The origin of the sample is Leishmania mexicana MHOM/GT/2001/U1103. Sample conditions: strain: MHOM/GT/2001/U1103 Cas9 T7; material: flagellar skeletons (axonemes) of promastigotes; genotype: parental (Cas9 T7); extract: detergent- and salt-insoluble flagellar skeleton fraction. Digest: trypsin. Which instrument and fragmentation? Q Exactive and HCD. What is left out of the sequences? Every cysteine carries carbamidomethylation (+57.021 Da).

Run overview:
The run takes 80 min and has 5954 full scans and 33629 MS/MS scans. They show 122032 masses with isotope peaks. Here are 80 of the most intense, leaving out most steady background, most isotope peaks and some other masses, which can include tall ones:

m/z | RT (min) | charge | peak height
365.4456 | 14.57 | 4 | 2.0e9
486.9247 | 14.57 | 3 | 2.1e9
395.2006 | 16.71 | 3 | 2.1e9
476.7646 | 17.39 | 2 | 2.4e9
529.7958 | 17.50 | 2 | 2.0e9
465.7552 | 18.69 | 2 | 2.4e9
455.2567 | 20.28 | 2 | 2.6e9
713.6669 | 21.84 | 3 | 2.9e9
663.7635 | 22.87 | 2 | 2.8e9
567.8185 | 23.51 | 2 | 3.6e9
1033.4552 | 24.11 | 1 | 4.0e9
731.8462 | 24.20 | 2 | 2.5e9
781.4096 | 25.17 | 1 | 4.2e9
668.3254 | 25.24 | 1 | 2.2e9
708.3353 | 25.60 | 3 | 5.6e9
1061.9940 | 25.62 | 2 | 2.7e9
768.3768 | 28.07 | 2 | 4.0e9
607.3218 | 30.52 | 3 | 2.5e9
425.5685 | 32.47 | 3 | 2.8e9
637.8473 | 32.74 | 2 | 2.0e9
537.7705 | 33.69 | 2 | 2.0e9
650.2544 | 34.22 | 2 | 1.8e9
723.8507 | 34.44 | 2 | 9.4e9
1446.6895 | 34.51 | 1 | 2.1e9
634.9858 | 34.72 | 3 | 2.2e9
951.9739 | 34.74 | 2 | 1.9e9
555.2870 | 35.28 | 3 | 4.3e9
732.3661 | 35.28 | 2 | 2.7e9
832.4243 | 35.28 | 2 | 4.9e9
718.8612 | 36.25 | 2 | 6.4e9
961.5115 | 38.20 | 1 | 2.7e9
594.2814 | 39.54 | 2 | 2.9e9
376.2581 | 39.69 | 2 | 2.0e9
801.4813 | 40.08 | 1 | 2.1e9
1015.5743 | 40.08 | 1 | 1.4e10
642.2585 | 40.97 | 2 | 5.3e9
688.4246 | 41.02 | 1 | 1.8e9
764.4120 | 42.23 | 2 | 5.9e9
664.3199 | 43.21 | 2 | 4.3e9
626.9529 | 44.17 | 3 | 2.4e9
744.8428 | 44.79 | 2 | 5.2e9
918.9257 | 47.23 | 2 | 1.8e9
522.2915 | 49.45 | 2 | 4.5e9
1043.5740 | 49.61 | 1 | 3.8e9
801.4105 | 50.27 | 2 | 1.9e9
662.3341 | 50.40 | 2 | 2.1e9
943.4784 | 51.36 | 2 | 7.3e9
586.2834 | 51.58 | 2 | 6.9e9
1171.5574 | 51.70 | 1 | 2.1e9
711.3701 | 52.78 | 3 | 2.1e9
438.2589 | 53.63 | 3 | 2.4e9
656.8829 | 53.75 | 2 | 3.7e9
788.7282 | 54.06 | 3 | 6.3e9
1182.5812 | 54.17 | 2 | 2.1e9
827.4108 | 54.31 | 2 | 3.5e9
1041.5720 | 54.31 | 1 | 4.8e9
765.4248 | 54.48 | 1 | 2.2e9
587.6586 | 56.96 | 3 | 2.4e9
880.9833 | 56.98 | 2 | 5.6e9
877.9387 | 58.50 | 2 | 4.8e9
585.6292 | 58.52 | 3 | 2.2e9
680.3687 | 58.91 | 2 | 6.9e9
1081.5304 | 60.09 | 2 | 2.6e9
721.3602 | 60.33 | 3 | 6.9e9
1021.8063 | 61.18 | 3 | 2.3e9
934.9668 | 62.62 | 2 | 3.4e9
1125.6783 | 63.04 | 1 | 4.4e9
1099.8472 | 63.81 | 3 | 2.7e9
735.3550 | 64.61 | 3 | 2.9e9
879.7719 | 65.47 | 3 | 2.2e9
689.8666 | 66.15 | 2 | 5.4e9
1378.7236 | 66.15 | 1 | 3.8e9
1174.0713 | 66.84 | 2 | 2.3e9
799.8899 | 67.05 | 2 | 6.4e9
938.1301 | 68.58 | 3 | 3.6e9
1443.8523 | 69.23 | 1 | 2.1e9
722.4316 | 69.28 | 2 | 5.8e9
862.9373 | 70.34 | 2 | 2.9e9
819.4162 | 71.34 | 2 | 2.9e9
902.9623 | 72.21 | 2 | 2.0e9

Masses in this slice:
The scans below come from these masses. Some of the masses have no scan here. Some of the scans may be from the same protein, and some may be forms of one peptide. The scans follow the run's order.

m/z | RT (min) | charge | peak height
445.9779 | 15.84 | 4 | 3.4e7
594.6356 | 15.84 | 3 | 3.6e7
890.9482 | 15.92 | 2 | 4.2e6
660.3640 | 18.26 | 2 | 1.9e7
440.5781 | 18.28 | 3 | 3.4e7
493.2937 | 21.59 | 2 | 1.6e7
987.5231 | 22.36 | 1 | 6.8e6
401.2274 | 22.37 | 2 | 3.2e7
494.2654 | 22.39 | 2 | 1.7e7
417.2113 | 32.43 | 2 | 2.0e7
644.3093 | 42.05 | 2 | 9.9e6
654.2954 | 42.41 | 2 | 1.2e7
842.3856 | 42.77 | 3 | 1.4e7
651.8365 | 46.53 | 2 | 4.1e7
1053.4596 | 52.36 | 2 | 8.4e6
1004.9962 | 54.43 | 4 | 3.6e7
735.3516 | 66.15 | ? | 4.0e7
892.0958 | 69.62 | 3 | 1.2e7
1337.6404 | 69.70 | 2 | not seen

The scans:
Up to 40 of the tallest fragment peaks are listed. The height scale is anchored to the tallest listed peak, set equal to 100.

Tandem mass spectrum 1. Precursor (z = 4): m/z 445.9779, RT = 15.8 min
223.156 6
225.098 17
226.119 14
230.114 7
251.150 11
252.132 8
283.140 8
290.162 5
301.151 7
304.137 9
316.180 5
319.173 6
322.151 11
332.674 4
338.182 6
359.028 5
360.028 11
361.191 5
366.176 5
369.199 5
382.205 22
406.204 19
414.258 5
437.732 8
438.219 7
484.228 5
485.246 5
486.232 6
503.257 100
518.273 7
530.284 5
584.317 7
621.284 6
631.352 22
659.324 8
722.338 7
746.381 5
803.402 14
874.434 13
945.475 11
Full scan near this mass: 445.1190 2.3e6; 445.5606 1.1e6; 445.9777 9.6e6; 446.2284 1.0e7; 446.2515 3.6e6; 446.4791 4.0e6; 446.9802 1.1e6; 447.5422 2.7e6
Sequence: TAPSHLTQAAGDKPSGSR, 0.90
Protein: Sperm-tail PG-rich repeat (LMXM_34_0430, E9B5S9)
Identified fragments: y3 = 319.17, y4 = 406.20, y5 = 503.26, y5++ = 252.13, y6 = 631.35, y6++ = 316.18, y7 = 746.38, y8 = 803.40, y9 = 874.43, y10 = 945.48, y5-H2O = 485.25, y5-NH3 = 486.23, internal-HL-CO = 223.16, internal-SH = 225.10, internal-TQ = 230.11, internal-HL = 251.15, internal-TQA-H2O = 283.14, internal-TQA = 301.15, internal-PSH = 322.15, internal-SHL = 338.18

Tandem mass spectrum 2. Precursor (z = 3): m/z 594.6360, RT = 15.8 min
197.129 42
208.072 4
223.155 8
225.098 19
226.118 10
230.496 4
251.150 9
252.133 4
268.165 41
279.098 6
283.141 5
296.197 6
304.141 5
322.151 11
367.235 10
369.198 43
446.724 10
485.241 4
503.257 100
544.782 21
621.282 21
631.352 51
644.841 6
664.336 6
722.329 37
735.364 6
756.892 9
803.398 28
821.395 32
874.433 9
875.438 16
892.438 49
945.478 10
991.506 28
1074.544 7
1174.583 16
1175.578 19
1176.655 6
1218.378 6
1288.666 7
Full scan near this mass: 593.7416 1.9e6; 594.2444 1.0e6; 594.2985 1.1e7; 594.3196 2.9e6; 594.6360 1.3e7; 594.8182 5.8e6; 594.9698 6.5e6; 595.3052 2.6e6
Sequence: TAPSHLTQAAGDKPSGSR picked at isotope +1, 0.90
Protein: Sperm-tail PG-rich repeat (LMXM_34_0430, E9B5S9)
Identified fragments: y5 = 503.26, y5++ = 252.13, y6 = 631.35, y8 = 803.40, y9 = 874.43, y10 = 945.48, y12 = 1174.58, internal-PSH-H2O = 304.14, internal-PSH = 322.15, y9 isotope = 875.44, y12 isotope = 1175.58

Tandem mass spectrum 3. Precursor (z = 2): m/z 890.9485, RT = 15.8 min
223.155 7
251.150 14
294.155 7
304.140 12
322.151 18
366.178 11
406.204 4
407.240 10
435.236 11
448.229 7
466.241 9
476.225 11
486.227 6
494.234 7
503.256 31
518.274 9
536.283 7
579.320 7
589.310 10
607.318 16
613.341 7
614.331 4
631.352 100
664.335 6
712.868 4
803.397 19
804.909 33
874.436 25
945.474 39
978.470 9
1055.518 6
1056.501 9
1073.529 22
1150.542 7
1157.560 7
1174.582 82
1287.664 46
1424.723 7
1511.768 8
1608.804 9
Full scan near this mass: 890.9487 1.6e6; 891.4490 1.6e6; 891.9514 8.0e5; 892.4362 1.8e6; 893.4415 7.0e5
The same neutral mass as scan 1, in a different charge state and at about the same time. The peaks in common include scan 1's y4, y5, y6, y8, y9 and y10.
Sequence: TAPSHLTQAAGDKPSGSR, 0.99
Protein: Sperm-tail PG-rich repeat (LMXM_34_0430, E9B5S9)
Identified fragments: y4 = 406.20, y5 = 503.26, y6 = 631.35, y8 = 803.40, y9 = 874.44, y10 = 945.47, y11 = 1073.53, y12 = 1174.58, y13 = 1287.66, y14 = 1424.72, y14++ = 712.87, y15 = 1511.77, y16 = 1608.80, y16++ = 804.91, b5 = 494.23, b6 = 607.32, b12 = 1150.54, y5-NH3 = 486.23, y6-H2O = 613.34, y6-NH3 = 614.33, y11-H2O = 1055.52, y11-NH3 = 1056.50, y12-NH3 = 1157.56, b5-H2O = 476.23, b6-H2O = 589.31, a5 = 466.24, a6 = 579.32, internal-HL-CO = 223.16, internal-HL = 251.15, internal-PSH-H2O = 304.14, internal-PSH = 322.15, internal-PSHL = 435.24, internal-PSHLT = 536.28

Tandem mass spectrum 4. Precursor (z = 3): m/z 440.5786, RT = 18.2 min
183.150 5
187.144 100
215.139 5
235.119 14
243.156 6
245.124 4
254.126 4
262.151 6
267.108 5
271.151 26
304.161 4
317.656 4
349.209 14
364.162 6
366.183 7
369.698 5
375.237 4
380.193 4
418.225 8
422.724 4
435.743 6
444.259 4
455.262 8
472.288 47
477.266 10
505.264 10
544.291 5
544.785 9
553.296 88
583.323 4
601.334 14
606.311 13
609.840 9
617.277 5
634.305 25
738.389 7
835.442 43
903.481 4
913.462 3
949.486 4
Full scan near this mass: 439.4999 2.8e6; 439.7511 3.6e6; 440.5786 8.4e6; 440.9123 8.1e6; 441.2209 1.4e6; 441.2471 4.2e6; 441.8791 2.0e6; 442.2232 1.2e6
Sequence: TIGGRPHEPLSR, 0.99
Protein: Sperm-tail PG-rich repeat (LMXM_34_0430, E9B5S9)
Identified fragments: y2 = 262.15, y3 = 375.24, y4 = 472.29, y5 = 601.33, y6 = 738.39, y6++ = 369.70, y7 = 835.44, y7++ = 418.23, y10++ = 553.30, y11++ = 609.84, b2 = 215.14, y2-NH3 = 245.12, y4-NH3 = 455.26, y5-H2O = 583.32, y10-H2O++ = 544.29, y10-NH3++ = 544.79, a2 = 187.14, internal-PH = 235.12, internal-HE = 267.11, internal-GGR = 271.15, internal-PHE = 364.16

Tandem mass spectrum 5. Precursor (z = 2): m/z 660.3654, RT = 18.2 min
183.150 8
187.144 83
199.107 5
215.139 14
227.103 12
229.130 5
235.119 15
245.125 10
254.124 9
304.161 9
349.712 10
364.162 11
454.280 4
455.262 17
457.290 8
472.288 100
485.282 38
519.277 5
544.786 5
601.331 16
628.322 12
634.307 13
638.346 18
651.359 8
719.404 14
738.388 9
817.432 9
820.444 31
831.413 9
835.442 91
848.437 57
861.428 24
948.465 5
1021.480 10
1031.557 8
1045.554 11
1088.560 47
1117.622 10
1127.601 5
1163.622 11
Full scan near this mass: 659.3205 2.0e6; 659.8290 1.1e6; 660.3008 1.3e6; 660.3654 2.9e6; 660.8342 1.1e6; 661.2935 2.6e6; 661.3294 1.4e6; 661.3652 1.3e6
The same neutral mass as scan 4, in a different charge state and at about the same time. Shared peaks include scan 4's b2, y4, y5, y6 and y7.
Sequence: TIGGRPHEPLSR, 0.90
Protein: Sperm-tail PG-rich repeat (LMXM_34_0430, E9B5S9)
Identified fragments: y4 = 472.29, y5 = 601.33, y6 = 738.39, y7 = 835.44, b2 = 215.14, b5 = 485.28, b8 = 848.44, y2-NH3 = 245.13, y4-H2O = 454.28, y4-NH3 = 455.26, y7-H2O = 817.43, y10-NH3 = 1088.56, y10-NH3++ = 544.79, b8-NH3 = 831.41, b11-H2O = 1127.60, a2 = 187.14, a5 = 457.29, a8 = 820.44, p-H2O++ = 651.36, internal-EP-CO = 199.11, internal-EP = 227.10, internal-PH = 235.12, internal-PHE = 364.16

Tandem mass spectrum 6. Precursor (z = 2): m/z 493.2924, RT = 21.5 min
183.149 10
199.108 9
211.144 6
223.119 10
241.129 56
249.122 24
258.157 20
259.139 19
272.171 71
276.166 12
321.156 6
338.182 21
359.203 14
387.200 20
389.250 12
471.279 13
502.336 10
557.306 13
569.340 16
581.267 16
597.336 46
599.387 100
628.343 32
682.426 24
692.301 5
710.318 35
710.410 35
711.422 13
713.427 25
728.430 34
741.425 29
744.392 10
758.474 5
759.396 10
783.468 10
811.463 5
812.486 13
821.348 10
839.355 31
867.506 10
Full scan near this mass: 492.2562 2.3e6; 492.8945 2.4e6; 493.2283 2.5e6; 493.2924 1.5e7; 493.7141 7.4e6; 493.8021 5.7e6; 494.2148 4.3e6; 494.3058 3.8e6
Sequence: TREPLITR, 0.99
Protein: Sperm-tail PG-rich repeat (LMXM_34_0430, E9B5S9)
Identified fragments: y2 = 276.17, y3 = 389.25, y4 = 502.34, y5 = 599.39, y6 = 728.43, b2 = 258.16, b3 = 387.20, b5 = 597.34, b6 = 710.41, b7 = 811.46, y2-NH3 = 259.14, y7-NH3 = 867.51, b2-NH3 = 241.13, a3 = 359.20, a5 = 569.34, a6 = 682.43, a7 = 783.47, internal-PL-CO = 183.15, internal-PL = 211.14

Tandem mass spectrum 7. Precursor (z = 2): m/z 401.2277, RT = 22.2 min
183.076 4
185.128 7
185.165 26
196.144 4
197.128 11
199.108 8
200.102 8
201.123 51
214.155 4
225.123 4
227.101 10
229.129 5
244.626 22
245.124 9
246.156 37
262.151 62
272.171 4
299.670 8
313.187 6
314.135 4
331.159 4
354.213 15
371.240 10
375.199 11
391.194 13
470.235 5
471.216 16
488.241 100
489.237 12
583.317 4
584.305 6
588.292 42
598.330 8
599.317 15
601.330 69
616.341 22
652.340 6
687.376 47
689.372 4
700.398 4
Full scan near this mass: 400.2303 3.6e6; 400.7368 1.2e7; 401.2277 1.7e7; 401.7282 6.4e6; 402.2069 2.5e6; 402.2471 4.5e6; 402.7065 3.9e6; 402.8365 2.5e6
Sequence: TVLPESR, 0.99
Protein: Sperm-tail PG-rich repeat (LMXM_34_0430, E9B5S9)
Identified fragments: y2 = 262.15, y3 = 391.19, y4 = 488.24, y4++ = 244.63, y5 = 601.33, y6 = 700.40, b2 = 201.12, y2-NH3 = 245.12, y4-H2O = 470.24, y4-NH3 = 471.22, y5-H2O = 583.32, y5-NH3 = 584.31, internal-PE-CO = 199.11, internal-PE = 227.10, internal-PES = 314.14

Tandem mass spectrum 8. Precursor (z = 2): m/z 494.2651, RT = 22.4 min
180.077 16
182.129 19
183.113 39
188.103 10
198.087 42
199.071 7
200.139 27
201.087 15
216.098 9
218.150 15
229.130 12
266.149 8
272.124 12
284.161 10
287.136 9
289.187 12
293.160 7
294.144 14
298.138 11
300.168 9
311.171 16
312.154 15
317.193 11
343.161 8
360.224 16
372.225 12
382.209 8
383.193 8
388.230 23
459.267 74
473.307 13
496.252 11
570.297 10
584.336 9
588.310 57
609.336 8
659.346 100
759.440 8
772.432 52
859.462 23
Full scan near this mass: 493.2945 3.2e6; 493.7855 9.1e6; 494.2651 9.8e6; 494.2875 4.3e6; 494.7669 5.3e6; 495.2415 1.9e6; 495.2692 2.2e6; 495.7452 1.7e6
Sequence: QSIAEAAAAR, 0.99
Protein: Sperm-tail PG-rich repeat (LMXM_34_0430, E9B5S9)
Identified fragments: y3 = 317.19, y4 = 388.23, y5 = 459.27, y6 = 588.31, y7 = 659.35, y8 = 772.43, y9 = 859.46, b2 = 216.10, y2-NH3 = 229.13, y3-NH3 = 300.17, y6-H2O = 570.30, b2-H2O = 198.09, b2-NH3 = 199.07, b3-H2O = 311.17, b3-NH3 = 312.15, b4-H2O = 382.21, b4-NH3 = 383.19, a2 = 188.10, internal-AE = 201.09, internal-AEA = 272.12, internal-AEAA = 343.16
Another precursor seems to contribute: QVSAQLAAAK, 2+, precursor 493.79. Ions: y2 = 218.15, y3 = 289.19, y4 = 360.22, y5 = 473.31, y8 = 759.44

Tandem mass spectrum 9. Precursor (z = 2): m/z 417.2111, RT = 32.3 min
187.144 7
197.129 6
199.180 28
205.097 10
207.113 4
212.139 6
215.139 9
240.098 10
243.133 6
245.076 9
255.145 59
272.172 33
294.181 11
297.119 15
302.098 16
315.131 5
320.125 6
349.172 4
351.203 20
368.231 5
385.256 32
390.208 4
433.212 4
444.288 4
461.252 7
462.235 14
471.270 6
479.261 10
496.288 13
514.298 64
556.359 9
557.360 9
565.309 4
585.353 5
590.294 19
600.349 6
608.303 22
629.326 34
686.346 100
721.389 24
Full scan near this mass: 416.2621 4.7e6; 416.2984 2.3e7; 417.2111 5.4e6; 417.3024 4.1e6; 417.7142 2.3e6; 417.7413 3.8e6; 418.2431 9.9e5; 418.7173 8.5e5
Sequence: FGDELPR, 0.99
Protein: Sperm-tail PG-rich repeat (LMXM_34_0430, E9B5S9)
Identified fragments: y2 = 272.17, y3 = 385.26, y4 = 514.30, y5 = 629.33, y6 = 686.35, b2 = 205.10, b3 = 320.13, y2-NH3 = 255.15, y3-NH3 = 368.23, y4-H2O = 496.29, internal-EL-CO = 215.14, internal-EL = 243.13, internal-DE = 245.08, internal-GDE = 302.10
Another precursor seems to contribute: LLEQGFK, 2+, precursor 417.74. Ions: y2 = 294.18, y3 = 351.20, y4 = 479.26, y5 = 608.30, y6 = 721.39

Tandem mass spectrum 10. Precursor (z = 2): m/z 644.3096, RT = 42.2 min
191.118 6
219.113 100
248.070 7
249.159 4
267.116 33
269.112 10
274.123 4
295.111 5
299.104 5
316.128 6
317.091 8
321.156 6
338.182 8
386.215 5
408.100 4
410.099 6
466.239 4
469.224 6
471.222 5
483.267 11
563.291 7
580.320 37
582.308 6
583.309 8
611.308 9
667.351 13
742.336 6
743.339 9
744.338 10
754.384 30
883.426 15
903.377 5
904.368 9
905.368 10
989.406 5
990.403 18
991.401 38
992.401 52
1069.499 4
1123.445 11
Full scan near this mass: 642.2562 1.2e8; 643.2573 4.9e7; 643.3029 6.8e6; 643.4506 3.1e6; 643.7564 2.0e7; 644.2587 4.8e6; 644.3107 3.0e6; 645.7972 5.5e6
Sequence: AFWESSPPPGGR, 0.99
Protein: Sperm-tail PG-rich repeat (LMXM_34_0430, E9B5S9)
Identified fragments: y4 = 386.22, y5 = 483.27, y6 = 580.32, y7 = 667.35, y8 = 754.38, y9 = 883.43, y10 = 1069.50, b2 = 219.11, y5-NH3 = 466.24, y6-NH3 = 563.29, a2 = 191.12, internal-WE = 316.13

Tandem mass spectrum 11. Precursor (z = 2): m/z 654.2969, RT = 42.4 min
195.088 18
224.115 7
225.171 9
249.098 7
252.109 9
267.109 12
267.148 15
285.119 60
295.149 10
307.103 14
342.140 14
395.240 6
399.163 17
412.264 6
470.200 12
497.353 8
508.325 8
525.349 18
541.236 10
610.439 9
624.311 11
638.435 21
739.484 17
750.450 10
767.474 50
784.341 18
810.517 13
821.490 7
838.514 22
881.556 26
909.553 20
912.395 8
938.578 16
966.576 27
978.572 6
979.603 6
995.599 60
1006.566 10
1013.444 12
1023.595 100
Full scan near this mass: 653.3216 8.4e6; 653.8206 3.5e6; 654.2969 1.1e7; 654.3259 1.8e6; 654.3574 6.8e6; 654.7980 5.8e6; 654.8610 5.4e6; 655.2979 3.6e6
Sequence: FFTQCSTFGGR, 0.90
Protein: Sperm-tail PG-rich repeat (LMXM_34_0430, E9B5S9)
Identified fragments: y6 = 624.31, y7 = 784.34, y8 = 912.40, y9 = 1013.44, b2 = 295.15, a2 = 267.15
Another precursor seems to contribute: RIAALLEAAGGHE, 2+, precursor 654.36. Ions: y2 = 285.12, y3 = 342.14, y4 = 399.16, b4 = 412.26, y5 = 470.20, b5 = 525.35, y6 = 541.24, b6 = 638.44, b7 = 767.47, b8 = 838.51, b9 = 909.55, b10 = 966.58, b11 = 1023.60

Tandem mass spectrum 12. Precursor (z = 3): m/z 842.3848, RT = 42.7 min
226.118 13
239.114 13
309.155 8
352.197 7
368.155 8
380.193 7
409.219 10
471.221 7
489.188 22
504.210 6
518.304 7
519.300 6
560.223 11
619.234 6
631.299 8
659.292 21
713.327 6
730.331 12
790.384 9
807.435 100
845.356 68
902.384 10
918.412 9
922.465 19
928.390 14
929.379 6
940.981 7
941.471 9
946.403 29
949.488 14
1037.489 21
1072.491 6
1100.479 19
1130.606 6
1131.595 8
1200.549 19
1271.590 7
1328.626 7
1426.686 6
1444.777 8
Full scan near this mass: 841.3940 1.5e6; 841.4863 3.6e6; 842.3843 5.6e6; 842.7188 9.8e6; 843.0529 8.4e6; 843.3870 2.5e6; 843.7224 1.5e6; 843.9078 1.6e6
Sequence: RGCDAVADTPGPGAYDDPTSIAYR, 0.99
Protein: Sperm-tail PG-rich repeat (LMXM_34_0430, E9B5S9)
Identified fragments: y3 = 409.22, y7 = 807.44, y8 = 922.47, y9 = 1037.49, y10 = 1200.55, y11 = 1271.59, b4 = 489.19, b5 = 560.22, b6 = 659.29, b7 = 730.33, b8 = 845.36, b9 = 946.40, b11 = 1100.48, b9-H2O = 928.39, b9-NH3 = 929.38, a6 = 631.30, a9 = 918.41, internal-PGA = 226.12, internal-PGPG = 309.16, internal-PGPGA = 380.19, internal-PGAYD = 504.21, internal-PGAYDD = 619.23

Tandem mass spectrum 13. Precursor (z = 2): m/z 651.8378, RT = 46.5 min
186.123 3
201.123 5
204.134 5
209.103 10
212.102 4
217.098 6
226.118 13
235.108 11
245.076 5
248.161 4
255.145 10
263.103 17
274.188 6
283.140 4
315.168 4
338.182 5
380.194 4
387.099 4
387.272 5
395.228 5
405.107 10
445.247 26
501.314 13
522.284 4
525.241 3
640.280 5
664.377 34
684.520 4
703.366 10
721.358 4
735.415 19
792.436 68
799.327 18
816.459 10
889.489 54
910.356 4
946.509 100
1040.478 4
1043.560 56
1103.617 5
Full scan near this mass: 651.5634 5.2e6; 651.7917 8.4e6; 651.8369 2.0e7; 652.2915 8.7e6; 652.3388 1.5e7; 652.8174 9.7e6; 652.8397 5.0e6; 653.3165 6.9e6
Sequence: AGMPGPGAYNLVR, 0.99
Protein: Sperm-tail PG-rich repeat (LMXM_34_0430, E9B5S9)
Identified fragments: y2 = 274.19, y3 = 387.27, y4 = 501.31, y5 = 664.38, y6 = 735.42, y7 = 792.44, y8 = 889.49, y8++ = 445.25, y9 = 946.51, y10 = 1043.56, y10++ = 522.28, internal-GPG = 212.10, internal-PGA = 226.12, internal-AY = 235.11, internal-GPGA = 283.14, internal-PGPGA = 380.19

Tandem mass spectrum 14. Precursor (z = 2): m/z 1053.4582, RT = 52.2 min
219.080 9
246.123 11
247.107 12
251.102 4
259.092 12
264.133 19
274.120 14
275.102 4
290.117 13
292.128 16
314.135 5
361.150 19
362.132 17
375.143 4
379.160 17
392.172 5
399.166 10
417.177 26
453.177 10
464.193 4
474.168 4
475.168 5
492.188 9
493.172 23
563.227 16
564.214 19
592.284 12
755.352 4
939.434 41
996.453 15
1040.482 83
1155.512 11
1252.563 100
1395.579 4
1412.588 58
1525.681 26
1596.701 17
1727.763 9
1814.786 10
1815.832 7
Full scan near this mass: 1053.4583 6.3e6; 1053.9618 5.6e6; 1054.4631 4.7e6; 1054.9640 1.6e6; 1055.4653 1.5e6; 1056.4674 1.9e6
Sequence: QYSMALCPDTPSYSLCGR, 0.99
Protein: Sperm-tail PG-rich repeat (LMXM_34_0430, E9B5S9)
Identified fragments: y3 = 392.17, y5 = 592.28, y6 = 755.35, y8 = 939.43, y9 = 1040.48, y10 = 1155.51, y11 = 1252.56, y12 = 1412.59, y13 = 1525.68, y14 = 1596.70, y15 = 1727.76, y16 = 1814.79, b2 = 292.13, b3 = 379.16, y3-NH3 = 375.14, y12-NH3 = 1395.58, b2-H2O = 274.12, b2-NH3 = 275.10, b3-H2O = 361.15, b3-NH3 = 362.13, b4-H2O = 492.19, b4-NH3 = 493.17, b5-H2O = 563.23, b5-NH3 = 564.21, a2 = 264.13, internal-SM = 219.08, internal-YS = 251.10, internal-SMA = 290.12, internal-PDT = 314.14, internal-YSMA = 453.18, internal-CPDT = 474.17

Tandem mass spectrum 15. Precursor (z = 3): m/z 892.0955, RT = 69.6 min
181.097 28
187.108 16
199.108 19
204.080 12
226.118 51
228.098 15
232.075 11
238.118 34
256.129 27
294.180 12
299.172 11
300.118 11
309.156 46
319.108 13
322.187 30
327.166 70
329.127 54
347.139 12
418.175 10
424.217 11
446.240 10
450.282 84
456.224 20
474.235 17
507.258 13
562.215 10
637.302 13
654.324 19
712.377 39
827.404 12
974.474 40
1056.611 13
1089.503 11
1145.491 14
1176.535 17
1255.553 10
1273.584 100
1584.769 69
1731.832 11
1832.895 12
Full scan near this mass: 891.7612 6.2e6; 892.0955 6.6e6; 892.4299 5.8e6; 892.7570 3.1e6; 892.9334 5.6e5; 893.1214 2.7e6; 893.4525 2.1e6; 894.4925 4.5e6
Sequence: VSCAPTPQTFPTLPSDFDFDFRK picked at isotope +1, 0.98
Protein: Sperm-tail PG-rich repeat (LMXM_34_0430, E9B5S9)
Identified fragments: y3 = 450.28, y5 = 712.38, y6 = 827.40, y7 = 974.47, y9 = 1176.54, y10 = 1273.58, y10++ = 637.30, y14 = 1731.83, y15 = 1832.90, b2 = 187.11, b3 = 347.14, b4 = 418.18, b10 = 1089.50, b15 = 1584.77, b3-H2O = 329.13, internal-PT-H2O = 181.10, internal-PT = 199.11, internal-CA-CO = 204.08, internal-PQ = 226.12, internal-CA = 232.08, internal-PSD = 300.12, internal-TPQ-H2O = 309.16, internal-SCA = 319.11, internal-TPQ = 327.17, internal-PTPQ = 424.22, internal-PQTF = 474.24, internal-PSDFD = 562.22

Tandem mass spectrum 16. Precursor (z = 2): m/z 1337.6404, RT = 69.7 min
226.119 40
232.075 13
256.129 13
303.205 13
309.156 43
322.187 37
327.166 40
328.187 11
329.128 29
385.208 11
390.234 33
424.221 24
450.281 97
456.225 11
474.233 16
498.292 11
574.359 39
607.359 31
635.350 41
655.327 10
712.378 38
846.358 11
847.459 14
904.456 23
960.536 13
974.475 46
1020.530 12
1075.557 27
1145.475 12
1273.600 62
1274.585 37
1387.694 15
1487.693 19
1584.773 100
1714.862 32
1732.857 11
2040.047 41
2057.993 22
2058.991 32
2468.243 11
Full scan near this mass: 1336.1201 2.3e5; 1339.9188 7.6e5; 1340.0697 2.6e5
Sequence: VSCAPTPQTFPTLPSDFDFDFRK picked at isotope +1, 0.90
Protein: Sperm-tail PG-rich repeat (LMXM_34_0430, E9B5S9)
Identified fragments: y3 = 450.28, y5 = 712.38, y7 = 974.48, y10 = 1273.60, y17 = 2057.99, b15 = 1584.77, b3-H2O = 329.13, internal-TPQ-H2O = 309.16, internal-TPQ = 327.17, internal-PTPQ = 424.22, internal-PQTF = 474.23, y17 isotope = 2058.99

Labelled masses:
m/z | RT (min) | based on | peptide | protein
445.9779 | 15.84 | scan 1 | TAPSHLTQAAGDKPSGSR | Sperm-tail PG-rich repeat (E9B5S9)
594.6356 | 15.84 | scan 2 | TAPSHLTQAAGDKPSGSR picked at isotope +1 | Sperm-tail PG-rich repeat (E9B5S9)
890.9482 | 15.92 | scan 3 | TAPSHLTQAAGDKPSGSR | Sperm-tail PG-rich repeat (E9B5S9)
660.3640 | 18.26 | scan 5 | TIGGRPHEPLSR | Sperm-tail PG-rich repeat (E9B5S9)
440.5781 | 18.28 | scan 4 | TIGGRPHEPLSR | Sperm-tail PG-rich repeat (E9B5S9)
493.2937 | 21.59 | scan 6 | TREPLITR | Sperm-tail PG-rich repeat (E9B5S9)
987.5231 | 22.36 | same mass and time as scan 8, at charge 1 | QSIAEAAAAR | Sperm-tail PG-rich repeat (E9B5S9)
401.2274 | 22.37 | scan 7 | TVLPESR | Sperm-tail PG-rich repeat (E9B5S9)
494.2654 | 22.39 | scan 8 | QSIAEAAAAR | Sperm-tail PG-rich repeat (E9B5S9)
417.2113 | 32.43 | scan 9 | FGDELPR | Sperm-tail PG-rich repeat (E9B5S9)
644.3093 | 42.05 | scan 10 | AFWESSPPPGGR | Sperm-tail PG-rich repeat (E9B5S9)
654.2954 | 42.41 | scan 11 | FFTQCSTFGGR | Sperm-tail PG-rich repeat (E9B5S9)
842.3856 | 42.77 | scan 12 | RGCDAVADTPGPGAYDDPTSIAYR | Sperm-tail PG-rich repeat (E9B5S9)
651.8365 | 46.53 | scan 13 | AGMPGPGAYNLVR | Sperm-tail PG-rich repeat (E9B5S9)
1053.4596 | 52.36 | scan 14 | QYSMALCPDTPSYSLCGR | Sperm-tail PG-rich repeat (E9B5S9)
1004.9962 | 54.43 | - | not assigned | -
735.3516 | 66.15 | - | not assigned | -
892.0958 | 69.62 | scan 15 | VSCAPTPQTFPTLPSDFDFDFRK picked at isotope +1 | Sperm-tail PG-rich repeat (E9B5S9)
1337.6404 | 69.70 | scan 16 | VSCAPTPQTFPTLPSDFDFDFRK picked at isotope +1 | Sperm-tail PG-rich repeat (E9B5S9)

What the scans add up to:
- Scans 1, 2, 3, 4, 5, 6, 7, 8, 9, 10, 11, 12, 13, 14, 15 and 16: 12 peptides of Sperm-tail PG-rich repeat (LMXM_34_0430, E9B5S9). These scans cover residues 252-269, 320-326, 329-356, 360-383, 392-402, 447-456, 459-481 and 484-525 of its 712 residues.